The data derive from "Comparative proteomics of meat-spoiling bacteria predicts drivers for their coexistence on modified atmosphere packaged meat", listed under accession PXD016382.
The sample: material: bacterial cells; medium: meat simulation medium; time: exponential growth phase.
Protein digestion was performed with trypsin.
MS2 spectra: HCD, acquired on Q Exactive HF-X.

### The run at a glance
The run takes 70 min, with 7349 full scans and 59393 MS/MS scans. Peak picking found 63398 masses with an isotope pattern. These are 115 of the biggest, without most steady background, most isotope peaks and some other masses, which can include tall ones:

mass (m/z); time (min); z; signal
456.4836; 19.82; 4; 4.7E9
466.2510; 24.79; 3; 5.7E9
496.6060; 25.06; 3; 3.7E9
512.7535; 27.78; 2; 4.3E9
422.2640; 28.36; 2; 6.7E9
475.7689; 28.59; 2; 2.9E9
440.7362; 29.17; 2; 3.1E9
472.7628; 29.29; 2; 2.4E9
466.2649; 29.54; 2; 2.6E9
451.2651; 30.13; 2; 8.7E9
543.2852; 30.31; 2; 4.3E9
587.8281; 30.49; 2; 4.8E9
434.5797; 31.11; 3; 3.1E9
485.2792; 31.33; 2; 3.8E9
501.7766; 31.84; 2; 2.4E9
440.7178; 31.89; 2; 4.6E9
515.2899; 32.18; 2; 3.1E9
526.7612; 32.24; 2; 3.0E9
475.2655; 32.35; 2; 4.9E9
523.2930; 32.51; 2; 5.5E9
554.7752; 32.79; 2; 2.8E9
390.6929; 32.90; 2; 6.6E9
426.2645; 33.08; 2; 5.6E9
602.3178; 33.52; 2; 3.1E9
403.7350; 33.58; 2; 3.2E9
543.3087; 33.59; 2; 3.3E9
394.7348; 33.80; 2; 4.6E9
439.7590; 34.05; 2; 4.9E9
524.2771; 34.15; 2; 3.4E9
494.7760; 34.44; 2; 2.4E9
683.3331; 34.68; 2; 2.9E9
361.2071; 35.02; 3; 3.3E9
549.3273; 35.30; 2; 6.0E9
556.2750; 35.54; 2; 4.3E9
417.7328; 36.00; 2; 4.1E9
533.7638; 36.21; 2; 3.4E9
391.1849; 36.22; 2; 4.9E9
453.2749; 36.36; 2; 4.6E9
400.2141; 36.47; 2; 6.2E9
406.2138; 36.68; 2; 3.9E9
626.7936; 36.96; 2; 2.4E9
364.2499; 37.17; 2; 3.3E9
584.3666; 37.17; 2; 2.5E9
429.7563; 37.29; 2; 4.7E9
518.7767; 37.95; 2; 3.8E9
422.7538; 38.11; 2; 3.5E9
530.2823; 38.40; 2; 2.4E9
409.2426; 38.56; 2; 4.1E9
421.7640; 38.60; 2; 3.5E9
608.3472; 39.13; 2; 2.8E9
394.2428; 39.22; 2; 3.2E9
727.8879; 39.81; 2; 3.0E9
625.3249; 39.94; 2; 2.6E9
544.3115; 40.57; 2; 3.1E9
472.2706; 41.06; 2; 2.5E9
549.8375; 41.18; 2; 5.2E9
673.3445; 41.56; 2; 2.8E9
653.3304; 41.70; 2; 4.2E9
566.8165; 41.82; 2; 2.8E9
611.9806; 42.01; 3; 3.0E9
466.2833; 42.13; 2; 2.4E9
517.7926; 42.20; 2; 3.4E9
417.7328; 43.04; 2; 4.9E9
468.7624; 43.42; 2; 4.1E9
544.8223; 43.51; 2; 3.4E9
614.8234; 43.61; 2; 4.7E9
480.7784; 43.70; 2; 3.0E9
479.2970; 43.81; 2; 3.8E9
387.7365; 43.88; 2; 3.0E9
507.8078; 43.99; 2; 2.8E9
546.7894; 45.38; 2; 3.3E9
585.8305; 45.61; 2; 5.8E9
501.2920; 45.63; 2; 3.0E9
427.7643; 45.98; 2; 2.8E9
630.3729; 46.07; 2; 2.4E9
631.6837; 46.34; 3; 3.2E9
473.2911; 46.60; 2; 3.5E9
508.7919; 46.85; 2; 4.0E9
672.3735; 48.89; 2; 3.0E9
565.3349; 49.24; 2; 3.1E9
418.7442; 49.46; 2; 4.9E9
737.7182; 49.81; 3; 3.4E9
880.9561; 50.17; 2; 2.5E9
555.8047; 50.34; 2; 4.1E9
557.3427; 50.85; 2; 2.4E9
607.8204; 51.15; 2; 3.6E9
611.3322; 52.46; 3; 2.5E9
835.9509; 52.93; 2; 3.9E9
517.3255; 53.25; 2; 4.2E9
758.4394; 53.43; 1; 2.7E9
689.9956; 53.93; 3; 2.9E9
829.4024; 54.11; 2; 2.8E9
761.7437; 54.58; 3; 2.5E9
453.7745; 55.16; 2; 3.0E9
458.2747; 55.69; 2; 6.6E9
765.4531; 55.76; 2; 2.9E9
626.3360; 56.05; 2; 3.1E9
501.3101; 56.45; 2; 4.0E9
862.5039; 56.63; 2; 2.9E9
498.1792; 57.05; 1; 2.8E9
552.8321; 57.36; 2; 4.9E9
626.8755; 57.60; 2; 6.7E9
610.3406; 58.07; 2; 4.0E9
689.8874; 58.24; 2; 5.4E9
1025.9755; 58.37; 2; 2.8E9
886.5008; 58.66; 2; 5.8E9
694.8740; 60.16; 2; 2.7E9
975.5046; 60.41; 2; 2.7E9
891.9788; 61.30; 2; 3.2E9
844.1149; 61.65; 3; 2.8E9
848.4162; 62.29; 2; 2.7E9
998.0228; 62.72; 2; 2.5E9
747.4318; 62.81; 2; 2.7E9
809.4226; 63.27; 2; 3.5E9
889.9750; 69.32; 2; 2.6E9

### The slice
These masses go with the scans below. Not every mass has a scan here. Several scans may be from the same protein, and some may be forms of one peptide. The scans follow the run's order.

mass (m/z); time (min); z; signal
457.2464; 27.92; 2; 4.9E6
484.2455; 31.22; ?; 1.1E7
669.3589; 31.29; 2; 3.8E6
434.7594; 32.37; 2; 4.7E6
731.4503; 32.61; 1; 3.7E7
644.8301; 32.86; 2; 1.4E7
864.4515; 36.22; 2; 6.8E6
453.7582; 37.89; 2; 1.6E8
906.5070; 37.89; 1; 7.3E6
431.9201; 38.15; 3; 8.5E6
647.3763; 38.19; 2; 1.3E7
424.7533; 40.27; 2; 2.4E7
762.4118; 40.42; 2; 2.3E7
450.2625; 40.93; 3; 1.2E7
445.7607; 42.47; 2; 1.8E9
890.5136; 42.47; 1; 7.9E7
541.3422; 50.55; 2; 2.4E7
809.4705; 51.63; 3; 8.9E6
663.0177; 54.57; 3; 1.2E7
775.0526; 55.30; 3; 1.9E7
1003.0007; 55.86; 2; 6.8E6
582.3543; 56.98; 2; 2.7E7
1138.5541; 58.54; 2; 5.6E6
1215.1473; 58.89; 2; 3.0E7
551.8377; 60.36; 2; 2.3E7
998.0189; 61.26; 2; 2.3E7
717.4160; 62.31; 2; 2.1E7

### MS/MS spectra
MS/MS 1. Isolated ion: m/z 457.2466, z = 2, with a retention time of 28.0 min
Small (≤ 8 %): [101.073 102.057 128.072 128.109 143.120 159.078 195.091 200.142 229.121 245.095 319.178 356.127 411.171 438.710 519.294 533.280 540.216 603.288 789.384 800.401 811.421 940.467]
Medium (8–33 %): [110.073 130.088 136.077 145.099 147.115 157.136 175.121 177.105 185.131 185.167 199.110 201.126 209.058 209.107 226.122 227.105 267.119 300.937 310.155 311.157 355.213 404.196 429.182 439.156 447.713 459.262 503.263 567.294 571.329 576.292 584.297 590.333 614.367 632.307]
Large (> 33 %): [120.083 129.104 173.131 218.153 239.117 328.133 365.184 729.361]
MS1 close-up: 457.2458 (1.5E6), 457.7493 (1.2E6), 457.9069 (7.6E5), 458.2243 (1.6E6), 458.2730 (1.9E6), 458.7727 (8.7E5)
Candidates, best first: {"IAPEVNDR": "near certain"}
Protein: DNA repair protein RadA (radA, A0A9Q3SWV5)
Fragment annotation: y1 = 175.121, y3 = 404.196, y4 = 503.263, y5 = 632.307, y6 = 729.361, y6++ = 365.184, y7 = 800.401, b2 = 185.131, a2 = 157.136, immonium E = 102.057

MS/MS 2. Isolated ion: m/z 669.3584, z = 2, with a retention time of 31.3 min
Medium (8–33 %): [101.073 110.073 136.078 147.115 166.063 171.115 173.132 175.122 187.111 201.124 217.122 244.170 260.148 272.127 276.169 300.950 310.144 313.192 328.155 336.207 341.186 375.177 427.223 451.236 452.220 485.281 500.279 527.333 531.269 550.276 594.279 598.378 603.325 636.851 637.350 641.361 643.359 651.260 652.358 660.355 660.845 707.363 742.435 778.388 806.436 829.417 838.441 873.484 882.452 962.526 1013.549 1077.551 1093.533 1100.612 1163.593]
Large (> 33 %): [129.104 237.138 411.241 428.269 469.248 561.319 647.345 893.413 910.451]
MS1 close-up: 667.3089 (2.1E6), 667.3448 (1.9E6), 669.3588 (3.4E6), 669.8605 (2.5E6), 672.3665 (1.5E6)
Candidates, best first: {"TDRD[Dehydrated]GNVAVPVGR": "long shot"}
Protein: Large ribosomal subunit protein uL1 (rplA, A0A9Q3XUK3), if the peptide is right
Fragment annotation: y1 = 175.122, y4 = 428.269, y5 = 527.333, y6 = 598.378, y11++ = 561.319, b9 = 910.451, b12 = 1163.593, y4-NH3 = 411.241, b9-NH3 = 893.413, a9 = 882.452, p-H2O++ = 660.355, p-NH3++ = 660.845

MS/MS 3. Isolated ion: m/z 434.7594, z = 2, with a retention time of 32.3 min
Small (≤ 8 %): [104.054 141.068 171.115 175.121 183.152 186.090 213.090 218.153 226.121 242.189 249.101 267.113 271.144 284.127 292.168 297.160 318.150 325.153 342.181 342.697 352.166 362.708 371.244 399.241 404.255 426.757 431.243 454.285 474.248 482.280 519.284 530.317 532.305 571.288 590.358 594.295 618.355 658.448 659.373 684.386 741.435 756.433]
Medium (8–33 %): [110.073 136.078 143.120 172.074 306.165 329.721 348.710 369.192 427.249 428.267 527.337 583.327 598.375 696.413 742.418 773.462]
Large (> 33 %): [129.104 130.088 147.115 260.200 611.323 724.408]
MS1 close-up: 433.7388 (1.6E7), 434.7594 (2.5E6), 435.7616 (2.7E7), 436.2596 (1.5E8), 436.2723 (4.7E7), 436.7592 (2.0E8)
Candidates, best first: {"GNVAVPVGR": "likely"}
Protein: Large ribosomal subunit protein uL1 (rplA, A0A9Q3XUK3), if the peptide is right
Fragment annotation: y1 = 175.121, y4 = 428.267, y5 = 527.337, y6 = 598.375, b2 = 172.074, b3 = 271.144, b4 = 342.181, b4-NH3 = 325.153

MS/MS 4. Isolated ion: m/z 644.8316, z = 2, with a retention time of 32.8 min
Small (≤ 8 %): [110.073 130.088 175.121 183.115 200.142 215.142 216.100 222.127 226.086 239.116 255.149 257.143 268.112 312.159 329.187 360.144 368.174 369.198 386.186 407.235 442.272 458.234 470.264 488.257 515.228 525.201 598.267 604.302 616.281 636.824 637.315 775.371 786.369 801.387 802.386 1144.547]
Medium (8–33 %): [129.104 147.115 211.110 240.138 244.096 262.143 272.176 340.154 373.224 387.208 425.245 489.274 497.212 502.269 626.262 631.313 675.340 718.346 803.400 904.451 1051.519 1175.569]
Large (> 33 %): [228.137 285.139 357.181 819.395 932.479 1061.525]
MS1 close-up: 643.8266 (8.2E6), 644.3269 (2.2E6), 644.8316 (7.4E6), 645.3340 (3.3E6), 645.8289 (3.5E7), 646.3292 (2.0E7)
Candidates, best first: {"INEITSEETPR": "near certain"}
Protein: DNA repair protein RadA (radA, A0A9Q3SWV5)
Fragment annotation: y1 = 175.121, y2 = 272.176, y3 = 373.224, y4 = 502.269, y5 = 631.313, y6 = 718.346, y7 = 819.395, y8 = 932.479, y9 = 1061.525, y10 = 1175.569, b2 = 228.137, b3 = 357.181, b4 = 470.264, y2-NH3 = 255.149, y7-H2O = 801.387, y8-NH3++ = 458.234, b2-NH3 = 211.110, b3-NH3 = 340.154, a2 = 200.142, a3 = 329.187, a4 = 442.272, IT internal = 215.142, NE-CO internal = 216.100, NE-H2O internal = 226.086, NE internal = 244.096, EET internal = 360.144

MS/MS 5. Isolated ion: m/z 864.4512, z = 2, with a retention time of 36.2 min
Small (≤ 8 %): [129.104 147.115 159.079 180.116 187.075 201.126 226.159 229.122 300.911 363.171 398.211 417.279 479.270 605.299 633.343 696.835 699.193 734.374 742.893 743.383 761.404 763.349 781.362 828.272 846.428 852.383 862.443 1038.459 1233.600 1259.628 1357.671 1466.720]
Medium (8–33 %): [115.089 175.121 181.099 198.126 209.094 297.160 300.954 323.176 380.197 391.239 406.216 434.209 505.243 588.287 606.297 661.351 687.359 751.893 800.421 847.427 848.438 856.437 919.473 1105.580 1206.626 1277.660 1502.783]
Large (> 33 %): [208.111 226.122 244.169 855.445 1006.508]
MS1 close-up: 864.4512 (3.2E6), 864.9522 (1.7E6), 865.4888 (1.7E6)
Candidates, best first: {"QPPQATVSASQQNFPK": "near certain"}
Protein: a variant or close relative of DNA polymerase III polC-type (KIJ12_08020, A0A9Q3SY34)
Fragment annotation: y1 = 147.115, y2 = 244.169, y3 = 391.239, y5 = 633.343, y6 = 761.404, y7 = 848.438, y8 = 919.473, y9 = 1006.508, y10 = 1105.580, y11 = 1206.626, y12 = 1277.660, y14 = 1502.783, y14++ = 751.893, y15++ = 800.421, b2 = 226.122, b3 = 323.176, y1-H2O = 129.104, y2-H2O = 226.159, y14-H2O++ = 742.893, y14-NH3++ = 743.383, b2-H2O = 208.111, b2-NH3 = 209.094, b4-NH3 = 434.209, b5-NH3 = 505.243, b6-NH3 = 606.297, b14-H2O = 1466.720, a2 = 198.126, p-H2O++ = 855.445, SA internal = 159.079, TV internal = 201.126, PQA internal = 297.160, PQAT internal = 398.211

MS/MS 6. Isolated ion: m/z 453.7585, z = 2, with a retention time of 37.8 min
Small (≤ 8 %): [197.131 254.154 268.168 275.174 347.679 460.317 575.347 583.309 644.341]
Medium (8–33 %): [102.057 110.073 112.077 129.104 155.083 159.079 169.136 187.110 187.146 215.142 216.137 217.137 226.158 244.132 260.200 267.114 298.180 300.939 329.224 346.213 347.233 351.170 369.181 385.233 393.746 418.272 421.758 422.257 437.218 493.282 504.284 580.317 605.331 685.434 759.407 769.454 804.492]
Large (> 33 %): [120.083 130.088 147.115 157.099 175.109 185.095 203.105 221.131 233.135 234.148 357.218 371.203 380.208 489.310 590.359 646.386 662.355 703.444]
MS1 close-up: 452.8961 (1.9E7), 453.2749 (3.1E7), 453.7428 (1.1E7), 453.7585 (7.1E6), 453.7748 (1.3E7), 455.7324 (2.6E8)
Candidates, best first: {"M[Oxidation]IADTVLK": "very likely"}
Protein: Large ribosomal subunit protein uL1 (rplA, A0A9Q3XUK3)
Fragment annotation: y1 = 147.115, y2 = 260.200, y4 = 460.317, y5 = 575.347, y6 = 646.386, y1-H2O = 129.104, y1-NH3 = 130.088, b2-CH4SO = 197.131, b3-CH4SO = 268.168, a2 = 233.135, p-CH4SO++ = 421.758
Likely co-fragmented peptide: TTLTAAISK, 2+, precursor 453.27. Ions: b2 = 203.105, y2 = 234.148, y3 = 347.233, y4 = 418.272, y5 = 489.310, y6 = 590.359, y7 = 703.444, y8 = 804.492

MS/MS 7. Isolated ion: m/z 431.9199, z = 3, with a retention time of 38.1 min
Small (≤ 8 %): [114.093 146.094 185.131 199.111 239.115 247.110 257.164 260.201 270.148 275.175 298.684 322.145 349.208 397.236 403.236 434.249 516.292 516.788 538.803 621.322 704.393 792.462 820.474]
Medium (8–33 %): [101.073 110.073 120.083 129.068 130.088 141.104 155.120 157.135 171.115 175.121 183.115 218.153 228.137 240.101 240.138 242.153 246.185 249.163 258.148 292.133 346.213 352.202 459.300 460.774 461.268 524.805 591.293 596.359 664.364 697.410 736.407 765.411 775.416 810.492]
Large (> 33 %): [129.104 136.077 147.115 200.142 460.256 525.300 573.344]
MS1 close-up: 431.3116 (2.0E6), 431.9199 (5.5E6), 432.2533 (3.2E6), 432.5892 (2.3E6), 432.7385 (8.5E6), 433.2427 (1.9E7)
Candidates, best first: {"NIQQLTHIAQK": "near certain"}
Protein: DNA polymerase III polC-type (KIJ12_08020, A0A9Q3SY34)
Fragment annotation: y1 = 147.115, y2 = 275.175, y3 = 346.213, y4 = 459.300, y5 = 596.359, y5++ = 298.684, y6 = 697.410, y6++ = 349.208, y7 = 810.492, b2 = 228.137, y1-H2O = 129.104, y1-NH3 = 130.088, y2-H2O = 257.164, y2-NH3 = 258.148, y7-NH3++ = 397.236, y8-H2O++ = 460.774, y8-NH3++ = 461.268, y9-H2O++ = 524.805, y9-NH3++ = 525.300, a2 = 200.142, LTH internal = 352.202, immonium Q = 101.073, immonium H = 110.073

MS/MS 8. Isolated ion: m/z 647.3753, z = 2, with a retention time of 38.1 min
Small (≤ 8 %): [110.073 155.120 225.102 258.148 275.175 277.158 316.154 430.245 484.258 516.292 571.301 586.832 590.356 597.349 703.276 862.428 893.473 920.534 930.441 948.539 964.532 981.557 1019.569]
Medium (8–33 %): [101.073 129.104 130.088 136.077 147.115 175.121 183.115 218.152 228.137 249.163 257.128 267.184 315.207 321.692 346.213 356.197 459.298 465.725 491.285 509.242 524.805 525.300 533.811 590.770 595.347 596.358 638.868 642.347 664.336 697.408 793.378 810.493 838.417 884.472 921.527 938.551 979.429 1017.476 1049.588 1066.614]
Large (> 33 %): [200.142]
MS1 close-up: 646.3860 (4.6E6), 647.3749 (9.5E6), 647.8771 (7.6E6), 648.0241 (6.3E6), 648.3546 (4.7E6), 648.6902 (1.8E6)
Same neutral mass as scan 7, in a different charge state and at about the same time. The peaks in common include that scan's b2, y1, y2, y3, y4, y5, y6 and y7.
Candidates, best first: {"NIQQLTHIAQK": "near certain"}
Protein: DNA polymerase III polC-type (KIJ12_08020, A0A9Q3SY34)
Fragment annotation: y1 = 147.115, y2 = 275.175, y3 = 346.213, y4 = 459.298, y5 = 596.358, y6 = 697.408, y7 = 810.493, y8 = 938.551, y9 = 1066.614, y9++ = 533.811, y10++ = 590.356, b2 = 228.137, b3 = 356.197, b4 = 484.258, b5 = 597.349, b8 = 948.539, b9 = 1019.569, y1-H2O = 129.104, y1-NH3 = 130.088, y2-NH3 = 258.148, y8-NH3 = 921.527, y9-NH3 = 1049.588, y9-H2O++ = 524.805, y9-NH3++ = 525.300, a2 = 200.142, p-NH3++ = 638.868, QQ internal = 257.128, immonium Q = 101.073, immonium H = 110.073

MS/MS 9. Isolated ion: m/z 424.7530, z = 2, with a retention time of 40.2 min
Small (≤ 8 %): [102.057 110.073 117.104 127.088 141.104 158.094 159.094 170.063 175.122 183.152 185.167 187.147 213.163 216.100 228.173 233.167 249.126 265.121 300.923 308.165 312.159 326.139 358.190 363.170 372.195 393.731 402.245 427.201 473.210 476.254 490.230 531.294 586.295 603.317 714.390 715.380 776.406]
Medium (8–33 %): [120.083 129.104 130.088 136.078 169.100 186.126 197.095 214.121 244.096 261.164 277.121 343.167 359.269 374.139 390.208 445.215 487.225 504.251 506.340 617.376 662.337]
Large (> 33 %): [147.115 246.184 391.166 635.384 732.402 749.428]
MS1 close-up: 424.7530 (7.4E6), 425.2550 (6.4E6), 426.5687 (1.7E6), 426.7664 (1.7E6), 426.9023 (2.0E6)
Candidates, best first: {"VNEFIVK": "near certain"}
Protein: a variant or close relative of DNA polymerase III polC-type (KIJ12_08020, A0A9Q3SY34)
Fragment annotation: y1 = 147.115, y2 = 246.184, y3 = 359.269, y4 = 506.340, y5 = 635.384, y6 = 749.428, b2 = 214.121, b3 = 343.167, b5 = 603.317, y1-H2O = 129.104, y1-NH3 = 130.088, y2-H2O = 228.173, y5-H2O = 617.376, y6-NH3 = 732.402, b2-NH3 = 197.095, b3-NH3 = 326.139, b4-NH3 = 473.210, b5-NH3 = 586.295, a2 = 186.126, IV-CO internal = 185.167, IV internal = 213.163, NE-CO internal = 216.100, FI-CO internal = 233.167, NE internal = 244.096, EF-CO internal = 249.126, FI internal = 261.164, EF internal = 277.121, EFI-H2O internal = 372.195, EFI internal = 390.208, NEF internal = 391.166, NEFI internal = 504.251, immonium E = 102.057, immonium F = 120.083

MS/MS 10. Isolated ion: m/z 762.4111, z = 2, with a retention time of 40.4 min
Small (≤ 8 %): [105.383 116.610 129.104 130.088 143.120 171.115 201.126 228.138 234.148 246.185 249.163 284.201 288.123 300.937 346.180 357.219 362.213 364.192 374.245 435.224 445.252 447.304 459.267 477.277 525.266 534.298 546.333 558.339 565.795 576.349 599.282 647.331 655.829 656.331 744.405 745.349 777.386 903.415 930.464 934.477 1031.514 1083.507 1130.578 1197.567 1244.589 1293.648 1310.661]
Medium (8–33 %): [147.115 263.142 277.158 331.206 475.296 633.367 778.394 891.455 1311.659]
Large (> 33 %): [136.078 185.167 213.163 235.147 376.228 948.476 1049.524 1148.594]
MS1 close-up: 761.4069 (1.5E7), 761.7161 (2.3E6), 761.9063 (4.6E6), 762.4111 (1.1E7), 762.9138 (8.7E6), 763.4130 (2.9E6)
Candidates, best first: {"VLYVTGEESATQVK": "near certain"}
Protein: DNA repair protein RadA (radA, A0A9Q3SWV5)
Fragment annotation: y1 = 147.115, y2 = 246.185, y3 = 374.245, y5 = 546.333, y9 = 948.476, y10++ = 525.266, y11 = 1148.594, y12 = 1311.659, y12++ = 656.331, b2 = 213.163, b3 = 376.228, b4 = 475.296, b5 = 576.349, b6 = 633.367, b8 = 891.455, b10 = 1049.524, y1-H2O = 129.104, y1-NH3 = 130.088, y3-NH3 = 357.219, y9-H2O = 930.464, y11-H2O = 1130.578, y11-H2O++ = 565.795, y12-H2O = 1293.648, y12-H2O++ = 647.331, b5-H2O = 558.339, b7-H2O = 744.405, b10-H2O = 1031.514, a2 = 185.167, a4 = 447.304, VT internal = 201.126, QV internal = 228.138, YV-CO internal = 235.147, LY-CO internal = 249.163, YV internal = 263.142, LY internal = 277.158, TGE internal = 288.123, YVT-H2O internal = 346.180, YVT internal = 364.192, LYVT internal = 477.277, immonium Y = 136.078

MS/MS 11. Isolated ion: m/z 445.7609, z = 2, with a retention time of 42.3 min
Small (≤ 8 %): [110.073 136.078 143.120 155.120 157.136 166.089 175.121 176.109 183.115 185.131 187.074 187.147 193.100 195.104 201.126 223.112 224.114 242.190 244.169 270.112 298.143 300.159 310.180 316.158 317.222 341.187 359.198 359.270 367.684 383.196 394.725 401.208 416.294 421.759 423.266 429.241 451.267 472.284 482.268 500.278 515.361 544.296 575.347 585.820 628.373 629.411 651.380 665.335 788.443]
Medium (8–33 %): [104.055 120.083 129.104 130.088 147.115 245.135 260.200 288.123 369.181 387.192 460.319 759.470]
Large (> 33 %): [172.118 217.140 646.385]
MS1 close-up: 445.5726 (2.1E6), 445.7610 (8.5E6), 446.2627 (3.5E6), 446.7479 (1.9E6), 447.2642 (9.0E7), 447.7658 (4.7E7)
Compared with scan 6, this peptide measures about 16.00 Da lighter. Shared peaks include that scan's y1, y2, y4, y5 and y6.
Candidates, best first: {"MIADTVLK": "near certain"}
Protein: Large ribosomal subunit protein uL1 (rplA, A0A9Q3XUK3)
Fragment annotation: y1 = 147.115, y2 = 260.200, y3 = 359.270, y4 = 460.319, y5 = 575.347, y6 = 646.385, y7 = 759.470, b2 = 245.135, y1-H2O = 129.104, y1-NH3 = 130.088, y2-H2O = 242.190, y6-H2O = 628.373, a2 = 217.140, IA-CO internal = 157.136, TV-H2O internal = 183.115, IA internal = 185.131, AD internal = 187.074, TV internal = 201.126, ADT-H2O internal = 270.112, ADT internal = 288.123, IAD internal = 300.159, ADTV internal = 387.192, IADT internal = 401.208, DTVL internal = 429.241, immonium M = 104.055

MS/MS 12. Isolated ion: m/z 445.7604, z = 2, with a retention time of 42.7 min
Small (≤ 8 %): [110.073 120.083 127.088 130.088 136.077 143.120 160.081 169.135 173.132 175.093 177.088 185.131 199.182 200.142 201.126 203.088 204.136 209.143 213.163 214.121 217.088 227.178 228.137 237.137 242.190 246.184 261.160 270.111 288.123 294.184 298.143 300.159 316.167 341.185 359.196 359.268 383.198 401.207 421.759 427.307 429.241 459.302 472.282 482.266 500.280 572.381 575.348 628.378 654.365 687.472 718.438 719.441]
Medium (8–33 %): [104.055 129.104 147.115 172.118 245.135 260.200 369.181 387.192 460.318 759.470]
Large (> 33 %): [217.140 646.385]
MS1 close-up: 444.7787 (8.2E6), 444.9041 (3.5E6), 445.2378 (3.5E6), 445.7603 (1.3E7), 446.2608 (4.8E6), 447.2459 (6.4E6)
Same precursor as scan 11 and at about the same time. Recurring here: scan 11's b2, y1, y2, y3, y4, y5, y6 and y7.
Candidates, best first: {"MIADTVLK": "near certain"}
Protein: Large ribosomal subunit protein uL1 (rplA, A0A9Q3XUK3)
Fragment annotation: y1 = 147.115, y2 = 260.200, y3 = 359.268, y4 = 460.318, y5 = 575.348, y6 = 646.385, y7 = 759.470, b2 = 245.135, y1-H2O = 129.104, y1-NH3 = 130.088, y2-H2O = 242.190, y6-H2O = 628.378, a2 = 217.140, TV-CO internal = 173.132, IA internal = 185.131, TV internal = 201.126, VL internal = 213.163, ADT-H2O internal = 270.111, ADT internal = 288.123, IAD internal = 300.159, ADTV internal = 387.192, IADT internal = 401.207, DTVL internal = 429.241, immonium M = 104.055

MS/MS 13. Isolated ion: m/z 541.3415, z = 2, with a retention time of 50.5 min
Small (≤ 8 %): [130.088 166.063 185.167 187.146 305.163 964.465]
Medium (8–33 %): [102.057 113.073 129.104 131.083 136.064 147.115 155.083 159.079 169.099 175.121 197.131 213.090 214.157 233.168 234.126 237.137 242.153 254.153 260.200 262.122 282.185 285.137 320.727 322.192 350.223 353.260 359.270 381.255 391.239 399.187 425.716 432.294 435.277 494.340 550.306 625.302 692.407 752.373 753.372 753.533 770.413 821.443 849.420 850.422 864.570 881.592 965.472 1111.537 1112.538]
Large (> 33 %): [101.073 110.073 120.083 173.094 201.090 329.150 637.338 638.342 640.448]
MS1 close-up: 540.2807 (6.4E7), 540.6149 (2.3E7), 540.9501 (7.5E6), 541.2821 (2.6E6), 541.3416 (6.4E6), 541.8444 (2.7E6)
Candidates, best first: {"AEQLPAIVLK": "near certain"}
Protein: DNA polymerase III polC-type (KIJ12_08020, A0A9Q3SY34)
Fragment annotation: y1 = 147.115, y2 = 260.200, y3 = 359.270, y6 = 640.448, y6++ = 320.727, y7 = 753.533, y8 = 881.592, b2 = 201.090, b3 = 329.150, y1-H2O = 129.104, y1-NH3 = 130.088, y8-NH3 = 864.570, a2 = 173.094, LPA internal = 282.185, PAIV internal = 381.255, PAIVL internal = 494.340, immonium Q = 101.073, immonium E = 102.057

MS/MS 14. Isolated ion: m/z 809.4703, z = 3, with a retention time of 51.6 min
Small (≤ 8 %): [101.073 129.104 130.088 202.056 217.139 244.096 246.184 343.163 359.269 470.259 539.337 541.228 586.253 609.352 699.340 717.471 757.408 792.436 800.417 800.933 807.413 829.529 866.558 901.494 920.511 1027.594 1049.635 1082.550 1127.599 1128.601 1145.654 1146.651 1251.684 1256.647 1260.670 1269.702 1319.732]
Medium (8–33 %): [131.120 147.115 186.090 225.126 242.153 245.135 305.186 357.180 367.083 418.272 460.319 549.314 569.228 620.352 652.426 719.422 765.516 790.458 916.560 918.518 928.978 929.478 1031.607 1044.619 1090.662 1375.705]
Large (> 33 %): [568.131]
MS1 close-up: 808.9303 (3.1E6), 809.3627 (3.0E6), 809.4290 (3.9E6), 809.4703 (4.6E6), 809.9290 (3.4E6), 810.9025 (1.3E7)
Candidates, best first: {"SRPVVLLTNDSSLQ[Deamidated]SQQLVLVK picked at isotope +1": "long shot", "SRPVVLLTNDSSLQSQ[Deamidated]QLVLVK picked at isotope +1": "long shot", "SRPVVLLTNDSSLQSQQ[Deamidated]LVLVK picked at isotope +1": "long shot", "SRPVVLLTNDSSLQSQQLVLVK picked at isotope +2": "long shot"}
Protein: DNA polymerase III polC-type (KIJ12_08020, A0A9Q3SY34)
Fragment annotation, taking the likeliest candidate: y1 = 147.115, y2 = 246.184, y3 = 359.269, b5 = 539.337, b6 = 652.426, b8 = 866.558, b12 = 1269.702, y1-H2O = 129.104, y1-NH3 = 130.088, b12-H2O = 1251.684, immonium Q = 101.073

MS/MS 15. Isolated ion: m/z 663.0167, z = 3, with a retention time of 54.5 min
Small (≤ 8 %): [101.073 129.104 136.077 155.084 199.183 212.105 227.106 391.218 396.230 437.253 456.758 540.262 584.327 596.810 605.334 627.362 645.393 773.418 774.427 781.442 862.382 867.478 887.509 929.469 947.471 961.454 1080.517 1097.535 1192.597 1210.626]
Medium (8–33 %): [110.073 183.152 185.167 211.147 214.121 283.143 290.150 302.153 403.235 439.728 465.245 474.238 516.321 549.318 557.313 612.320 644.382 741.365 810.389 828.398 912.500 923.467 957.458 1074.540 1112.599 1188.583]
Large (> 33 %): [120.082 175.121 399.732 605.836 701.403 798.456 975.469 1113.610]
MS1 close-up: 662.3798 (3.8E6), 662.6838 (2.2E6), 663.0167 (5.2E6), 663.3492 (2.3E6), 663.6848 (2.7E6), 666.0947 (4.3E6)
Candidates, best first: {"IVDHFESFVNPGQLIDR picked at isotope +1": "near certain"}
Protein: DNA polymerase III polC-type (KIJ12_08020, A0A9Q3SY34)
Fragment annotation: y1 = 175.121, y2 = 290.150, y3 = 403.235, y4 = 516.321, y5 = 644.382, y6 = 701.403, y7 = 798.456, y7++ = 399.732, y8 = 912.500, y8++ = 456.758, b5 = 612.320, b6 = 741.365, b7 = 828.398, b8 = 975.469, b9 = 1074.540, b10 = 1188.583, y7-NH3++ = 391.218, b7-H2O = 810.389, b8-H2O = 957.458, a2 = 185.167, a5 = 584.327, a8 = 947.471, PG internal = 155.084, NP internal = 212.105, VN internal = 214.121, PGQ internal = 283.143, PGQL internal = 396.230, immonium Q = 101.073, immonium H = 110.073, immonium F = 120.082

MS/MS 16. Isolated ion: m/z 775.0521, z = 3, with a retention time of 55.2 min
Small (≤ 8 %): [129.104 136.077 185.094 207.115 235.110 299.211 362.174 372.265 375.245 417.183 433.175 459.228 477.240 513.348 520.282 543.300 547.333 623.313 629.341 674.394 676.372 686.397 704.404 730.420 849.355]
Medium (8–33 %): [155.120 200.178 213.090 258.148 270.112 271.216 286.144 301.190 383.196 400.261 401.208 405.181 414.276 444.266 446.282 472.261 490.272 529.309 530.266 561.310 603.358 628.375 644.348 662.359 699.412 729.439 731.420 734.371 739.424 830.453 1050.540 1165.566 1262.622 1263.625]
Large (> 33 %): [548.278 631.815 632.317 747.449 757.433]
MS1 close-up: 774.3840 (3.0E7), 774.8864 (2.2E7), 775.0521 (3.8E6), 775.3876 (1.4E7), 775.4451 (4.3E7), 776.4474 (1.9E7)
Candidates, best first: {"AYIFGHWLTANDAQNSLMNR picked at isotope +1": "long shot", "NDFFVAAQYHPEFLSRPER": "long shot"}
Protein: DNA polymerase III polC-type (KIJ12_08020, A0A9Q3SY34), if the peptide is right
Fragment annotation, taking the likeliest candidate: y6 = 734.371, b2 = 235.110, b4-H2O = 477.240, a2 = 207.115, immonium Y = 136.077

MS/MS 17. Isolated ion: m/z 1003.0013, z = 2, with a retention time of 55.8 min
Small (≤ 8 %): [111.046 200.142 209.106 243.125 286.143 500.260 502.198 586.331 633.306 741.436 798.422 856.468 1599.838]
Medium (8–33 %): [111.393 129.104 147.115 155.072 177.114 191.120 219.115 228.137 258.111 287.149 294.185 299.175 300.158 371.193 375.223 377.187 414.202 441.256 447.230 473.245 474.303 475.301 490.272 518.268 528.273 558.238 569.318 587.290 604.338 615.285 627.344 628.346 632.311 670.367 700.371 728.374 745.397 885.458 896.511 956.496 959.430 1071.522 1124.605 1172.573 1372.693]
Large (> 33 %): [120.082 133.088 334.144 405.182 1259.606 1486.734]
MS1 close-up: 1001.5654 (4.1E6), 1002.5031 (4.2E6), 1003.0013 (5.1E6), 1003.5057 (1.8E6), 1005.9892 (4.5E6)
Candidates, best first: {"FADALNISTDASQTQFFK picked at isotope +1": "near certain"}
Protein: DNA polymerase III polC-type (KIJ12_08020, A0A9Q3SY34)
Fragment annotation: y1 = 147.115, y2 = 294.185, y3 = 441.256, y4 = 569.318, y5 = 670.367, y6 = 798.422, y7 = 885.458, y8 = 956.496, y9 = 1071.522, y10 = 1172.573, y11 = 1259.606, y12 = 1372.693, y13 = 1486.734, b2 = 219.115, b3 = 334.144, b4 = 405.182, b5 = 518.268, b6 = 632.311, b7 = 745.397, y1-H2O = 129.104, b5-H2O = 500.260, b6-NH3 = 615.285, b7-NH3 = 728.374, a2 = 191.120, a4 = 377.187, a5 = 490.272, LN-CO internal = 200.142, LN internal = 228.137, ADA internal = 258.111, ALN internal = 299.175, DAL internal = 300.158, DALN internal = 414.202, immonium F = 120.082

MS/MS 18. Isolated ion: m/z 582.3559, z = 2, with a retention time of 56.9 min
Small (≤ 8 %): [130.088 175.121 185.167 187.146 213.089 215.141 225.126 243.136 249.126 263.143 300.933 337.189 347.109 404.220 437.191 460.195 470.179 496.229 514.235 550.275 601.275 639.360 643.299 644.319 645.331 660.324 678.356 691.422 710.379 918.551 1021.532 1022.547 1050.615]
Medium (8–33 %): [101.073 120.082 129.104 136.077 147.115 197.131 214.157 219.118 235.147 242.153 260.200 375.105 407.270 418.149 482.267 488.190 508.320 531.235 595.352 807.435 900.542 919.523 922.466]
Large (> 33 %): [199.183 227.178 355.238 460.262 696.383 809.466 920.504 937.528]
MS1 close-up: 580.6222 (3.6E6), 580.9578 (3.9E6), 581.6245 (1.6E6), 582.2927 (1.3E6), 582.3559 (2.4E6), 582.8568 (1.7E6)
Candidates, best first: {"IIQIGMTFIK": "near certain"}
Protein: DNA polymerase III polC-type (KIJ12_08020, A0A9Q3SY34)
Fragment annotation: y1 = 147.115, y2 = 260.200, y3 = 407.270, y4 = 508.320, y5 = 639.360, y6 = 696.383, y7 = 809.466, y8 = 937.528, y9 = 1050.615, b2 = 227.178, b3 = 355.238, y1-H2O = 129.104, y1-NH3 = 130.088, y8-H2O = 919.523, y8-NH3 = 920.504, y8-H2O++ = 460.262, a2 = 199.183, IQ-CO internal = 214.157, IQ internal = 242.153, TF internal = 249.126, GMTF internal = 437.191, immonium Q = 101.073, immonium F = 120.082

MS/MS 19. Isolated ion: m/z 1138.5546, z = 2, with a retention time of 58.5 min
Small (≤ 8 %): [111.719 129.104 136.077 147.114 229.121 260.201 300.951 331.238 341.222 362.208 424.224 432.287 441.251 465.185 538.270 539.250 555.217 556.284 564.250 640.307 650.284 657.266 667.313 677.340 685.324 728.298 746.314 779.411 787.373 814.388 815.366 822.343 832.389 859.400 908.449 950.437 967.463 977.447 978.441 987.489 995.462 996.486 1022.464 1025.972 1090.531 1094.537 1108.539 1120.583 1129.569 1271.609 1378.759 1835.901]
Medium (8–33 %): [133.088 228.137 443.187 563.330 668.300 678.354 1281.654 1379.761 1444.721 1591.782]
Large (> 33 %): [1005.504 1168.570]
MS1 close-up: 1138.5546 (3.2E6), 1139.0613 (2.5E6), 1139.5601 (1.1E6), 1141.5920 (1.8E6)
Candidates, best first: {"LGVGNDEFYLYPETDMTAIK": "near certain"}
Protein: DNA repair protein RadA (radA, A0A9Q3SWV5)
Fragment annotation: y1 = 147.114, y2 = 260.201, y3 = 331.238, y4 = 432.287, y5 = 563.330, y6 = 678.354, y7 = 779.411, y8 = 908.449, y9 = 1005.504, y10 = 1168.570, y11 = 1281.654, y12 = 1444.721, y13 = 1591.782, b5 = 441.251, b6 = 556.284, b7 = 685.324, b8 = 832.389, b9 = 995.462, b10 = 1108.539, b11 = 1271.609, y1-H2O = 129.104, y9-H2O = 987.489, b5-NH3 = 424.224, b6-H2O = 538.270, b6-NH3 = 539.250, b7-H2O = 667.313, b7-NH3 = 668.300, b8-H2O = 814.388, b8-NH3 = 815.366, b9-H2O = 977.447, b9-NH3 = 978.441, b10-H2O = 1090.531, a9 = 967.463, DEFY internal = 555.217, immonium Y = 136.077

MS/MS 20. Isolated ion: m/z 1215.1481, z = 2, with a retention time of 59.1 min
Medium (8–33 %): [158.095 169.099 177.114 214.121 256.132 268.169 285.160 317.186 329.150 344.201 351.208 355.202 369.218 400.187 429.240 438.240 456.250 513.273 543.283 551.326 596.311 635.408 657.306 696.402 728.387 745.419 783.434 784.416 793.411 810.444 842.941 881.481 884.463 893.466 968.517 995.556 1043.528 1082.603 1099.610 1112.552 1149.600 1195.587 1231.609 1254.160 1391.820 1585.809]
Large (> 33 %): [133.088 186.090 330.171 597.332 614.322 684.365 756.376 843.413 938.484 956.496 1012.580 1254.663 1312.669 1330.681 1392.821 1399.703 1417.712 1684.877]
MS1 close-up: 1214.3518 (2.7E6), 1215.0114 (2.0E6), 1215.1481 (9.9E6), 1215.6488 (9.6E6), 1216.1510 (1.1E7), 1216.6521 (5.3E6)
Candidates, best first: {"GAYVEHVSISSTVSPAVTLDVNAL": "near certain"}
Protein: Large ribosomal subunit protein uL1 (rplA, A0A9Q3XUK3)
Fragment annotation: y3 = 317.186, y7 = 745.419, y10 = 1012.580, y11 = 1099.610, b6 = 657.306, b7 = 756.376, b8 = 843.413, b9 = 956.496, b10 = 1043.528, b12 = 1231.609, b13 = 1330.681, b14 = 1417.712, b16 = 1585.809, b16++ = 793.411, b17 = 1684.877, b17++ = 842.941, b18++ = 893.466, b23++ = 1149.600, y5-H2O = 513.273, y7-NH3 = 728.387, y10-NH3 = 995.556, b9-H2O = 938.484, b11-H2O = 1112.552, b13-H2O = 1312.669, b14-H2O = 1399.703, b18-H2O++ = 884.463, NA-CO internal = 158.095, PA internal = 169.099, NA internal = 186.090, VN internal = 214.121, SPA internal = 256.132, PAV internal = 268.169, VNA internal = 285.160, DVN internal = 329.150, TLD internal = 330.171, VSPA internal = 355.202, PAVT internal = 369.218, DVNA internal = 400.187, VTLD internal = 429.240, PAVTLD internal = 597.332

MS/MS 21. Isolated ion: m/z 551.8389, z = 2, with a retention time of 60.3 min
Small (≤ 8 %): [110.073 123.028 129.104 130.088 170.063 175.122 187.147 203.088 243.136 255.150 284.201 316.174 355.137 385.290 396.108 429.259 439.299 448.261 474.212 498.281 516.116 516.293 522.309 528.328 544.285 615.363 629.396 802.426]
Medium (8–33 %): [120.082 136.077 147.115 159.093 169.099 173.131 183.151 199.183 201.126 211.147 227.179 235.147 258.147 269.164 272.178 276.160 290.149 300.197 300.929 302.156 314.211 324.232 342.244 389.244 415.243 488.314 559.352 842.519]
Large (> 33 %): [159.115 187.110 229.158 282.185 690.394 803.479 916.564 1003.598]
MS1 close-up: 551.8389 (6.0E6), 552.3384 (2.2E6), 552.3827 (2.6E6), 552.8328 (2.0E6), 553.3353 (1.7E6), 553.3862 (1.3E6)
Candidates, best first: {"VSLIMAVLEK": "near certain"}
Protein: DNA repair protein RadA (radA, A0A9Q3SWV5)
Fragment annotation: y1 = 147.115, y2 = 276.160, y3 = 389.244, y4 = 488.314, y5 = 559.352, y6 = 690.394, y7 = 803.479, y8 = 916.564, y9 = 1003.598, b2 = 187.110, b3 = 300.197, b6 = 615.363, y1-H2O = 129.104, y1-NH3 = 130.088, y2-H2O = 258.147, b2-H2O = 169.099, b3-H2O = 282.185, a2 = 159.115, SL-CO internal = 173.131, LI-CO internal = 199.183, SL internal = 201.126, MA internal = 203.088, LI internal = 227.179, LE internal = 243.136, AVL internal = 284.201, MAV internal = 302.156, SLI internal = 314.211, IMA internal = 316.174, IMAV internal = 415.243, LIMA internal = 429.259

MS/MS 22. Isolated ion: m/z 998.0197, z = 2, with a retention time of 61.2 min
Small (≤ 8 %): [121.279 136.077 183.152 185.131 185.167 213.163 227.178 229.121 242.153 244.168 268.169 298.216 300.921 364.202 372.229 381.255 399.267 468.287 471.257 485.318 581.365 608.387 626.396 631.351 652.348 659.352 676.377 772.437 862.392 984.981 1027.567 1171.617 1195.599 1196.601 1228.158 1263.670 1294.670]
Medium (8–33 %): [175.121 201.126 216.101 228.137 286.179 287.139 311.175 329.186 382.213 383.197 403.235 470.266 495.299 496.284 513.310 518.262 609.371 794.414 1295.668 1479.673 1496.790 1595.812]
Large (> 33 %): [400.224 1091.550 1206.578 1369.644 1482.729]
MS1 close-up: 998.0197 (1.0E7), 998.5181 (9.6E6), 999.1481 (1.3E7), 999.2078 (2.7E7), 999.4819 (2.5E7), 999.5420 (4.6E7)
Candidates, best first: {"LNTAILYDPAEYIDLDR": "very likely"}
Protein: DNA polymerase III polC-type (KIJ12_08020, A0A9Q3SY34)
Fragment annotation: y1 = 175.121, y3 = 403.235, y4 = 518.262, y5 = 631.351, y6 = 794.414, y9 = 1091.550, y10 = 1206.578, y11 = 1369.644, y12 = 1482.729, y13 = 1595.812, b2 = 228.137, b3 = 329.186, b4 = 400.224, b5 = 513.310, b6 = 626.396, b3-H2O = 311.175, b4-H2O = 382.213, b4-NH3 = 383.197, b5-H2O = 495.299, b5-NH3 = 496.284, b6-H2O = 608.387, b6-NH3 = 609.371, b7-NH3 = 772.437, a4 = 372.229, a5 = 485.318, AI internal = 185.131, ID-CO internal = 201.126, NT internal = 216.101, IL internal = 227.178, ID internal = 229.121, TAI-H2O internal = 268.169, TAI internal = 286.179, NTA internal = 287.139, AIL internal = 298.216, TAIL internal = 399.267, immonium Y = 136.077

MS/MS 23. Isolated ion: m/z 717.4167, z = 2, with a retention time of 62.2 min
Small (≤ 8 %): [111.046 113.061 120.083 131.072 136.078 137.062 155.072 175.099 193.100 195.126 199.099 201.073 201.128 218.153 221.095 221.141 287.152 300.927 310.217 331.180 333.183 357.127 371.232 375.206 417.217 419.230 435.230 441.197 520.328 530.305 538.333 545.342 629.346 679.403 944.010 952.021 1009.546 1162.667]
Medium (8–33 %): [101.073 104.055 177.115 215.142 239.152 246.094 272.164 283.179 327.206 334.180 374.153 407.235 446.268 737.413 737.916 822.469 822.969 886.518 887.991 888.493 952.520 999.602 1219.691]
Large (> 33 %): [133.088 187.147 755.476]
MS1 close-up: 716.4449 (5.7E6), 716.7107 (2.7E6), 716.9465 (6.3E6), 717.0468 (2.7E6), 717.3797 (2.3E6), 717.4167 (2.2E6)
Candidates, best first: {"TLGYLMPLVLDAK": "near certain"}
Protein: DNA polymerase III polC-type (KIJ12_08020, A0A9Q3SY34)
Fragment annotation: y2 = 218.153, y3 = 333.183, y4 = 446.268, y5 = 545.342, y7 = 755.476, y8 = 886.518, y9 = 999.602, y10 = 1162.667, y11 = 1219.691, b2 = 215.142, b3 = 272.164, b4 = 435.230, y2-NH3 = 201.128, b4-H2O = 417.217, b5-H2O = 530.305, a2 = 187.147, a4 = 407.235, PLV internal = 310.217, LGY internal = 334.180, PLVLD internal = 538.333, immonium M = 104.055, immonium Y = 136.078

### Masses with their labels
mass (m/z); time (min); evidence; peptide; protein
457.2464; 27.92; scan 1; IAPEVNDR; radA
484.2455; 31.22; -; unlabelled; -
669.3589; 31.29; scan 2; TDRD[Dehydrated]GNVAVPVGR (only a guess); rplA, if the peptide is right
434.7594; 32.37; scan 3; GNVAVPVGR (uncertain); rplA, if the peptide is right
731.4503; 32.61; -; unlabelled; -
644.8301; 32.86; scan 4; INEITSEETPR; radA
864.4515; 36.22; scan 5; QPPQATVSASQQNFPK; a variant or close relative of DNA polymerase III polC-type (A0A9Q3SY34)
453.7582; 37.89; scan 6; M[Oxidation]IADTVLK; rplA
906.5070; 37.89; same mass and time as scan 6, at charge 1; M[Oxidation]IADTVLK; rplA
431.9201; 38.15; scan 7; NIQQLTHIAQK; DNA polymerase III polC-type (A0A9Q3SY34)
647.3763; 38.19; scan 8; NIQQLTHIAQK; DNA polymerase III polC-type (A0A9Q3SY34)
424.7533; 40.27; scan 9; VNEFIVK; a variant or close relative of DNA polymerase III polC-type (A0A9Q3SY34)
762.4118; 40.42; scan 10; VLYVTGEESATQVK; radA
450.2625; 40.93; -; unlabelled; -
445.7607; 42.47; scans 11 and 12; MIADTVLK; rplA
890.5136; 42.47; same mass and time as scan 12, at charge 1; MIADTVLK; rplA
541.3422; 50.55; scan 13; AEQLPAIVLK; DNA polymerase III polC-type (A0A9Q3SY34)
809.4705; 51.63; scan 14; SRPVVLLTNDSSLQ[Deamidated]SQQLVLVK picked at isotope +1 (uncertain); DNA polymerase III polC-type (A0A9Q3SY34)
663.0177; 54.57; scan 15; IVDHFESFVNPGQLIDR picked at isotope +1; DNA polymerase III polC-type (A0A9Q3SY34)
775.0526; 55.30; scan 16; AYIFGHWLTANDAQNSLMNR picked at isotope +1 (only a guess); DNA polymerase III polC-type (A0A9Q3SY34), if the peptide is right
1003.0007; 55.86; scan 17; FADALNISTDASQTQFFK picked at isotope +1; DNA polymerase III polC-type (A0A9Q3SY34)
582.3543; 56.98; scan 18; IIQIGMTFIK; DNA polymerase III polC-type (A0A9Q3SY34)
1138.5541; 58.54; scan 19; LGVGNDEFYLYPETDMTAIK; radA
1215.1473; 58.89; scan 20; GAYVEHVSISSTVSPAVTLDVNAL; rplA
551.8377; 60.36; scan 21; VSLIMAVLEK; radA
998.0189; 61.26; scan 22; LNTAILYDPAEYIDLDR; DNA polymerase III polC-type (A0A9Q3SY34)
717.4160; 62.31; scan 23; TLGYLMPLVLDAK; DNA polymerase III polC-type (A0A9Q3SY34)

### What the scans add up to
- Scans 1, 4, 10, 19 and 21: 5 peptides of DNA repair protein RadA (radA, A0A9Q3SWV5). These scans cover residues 38-45, 61-71, 120-133, 139-158 and 333-342 of its 455 residues.
- Scans 5, 7, 8, 9, 13, 14, 15, 17, 18, 22 and 23: 10 peptides of DNA polymerase III polC-type (KIJ12_08020, A0A9Q3SY34) or of its close relatives. Scan 16 may belong here too.
- Scans 6, 11, 12 and 20: 2 peptides of Large ribosomal subunit protein uL1 (rplA, A0A9Q3XUK3). These scans cover residues 192-199 and 207-230 of its 230 residues. Scans 2 and 3 may belong here too.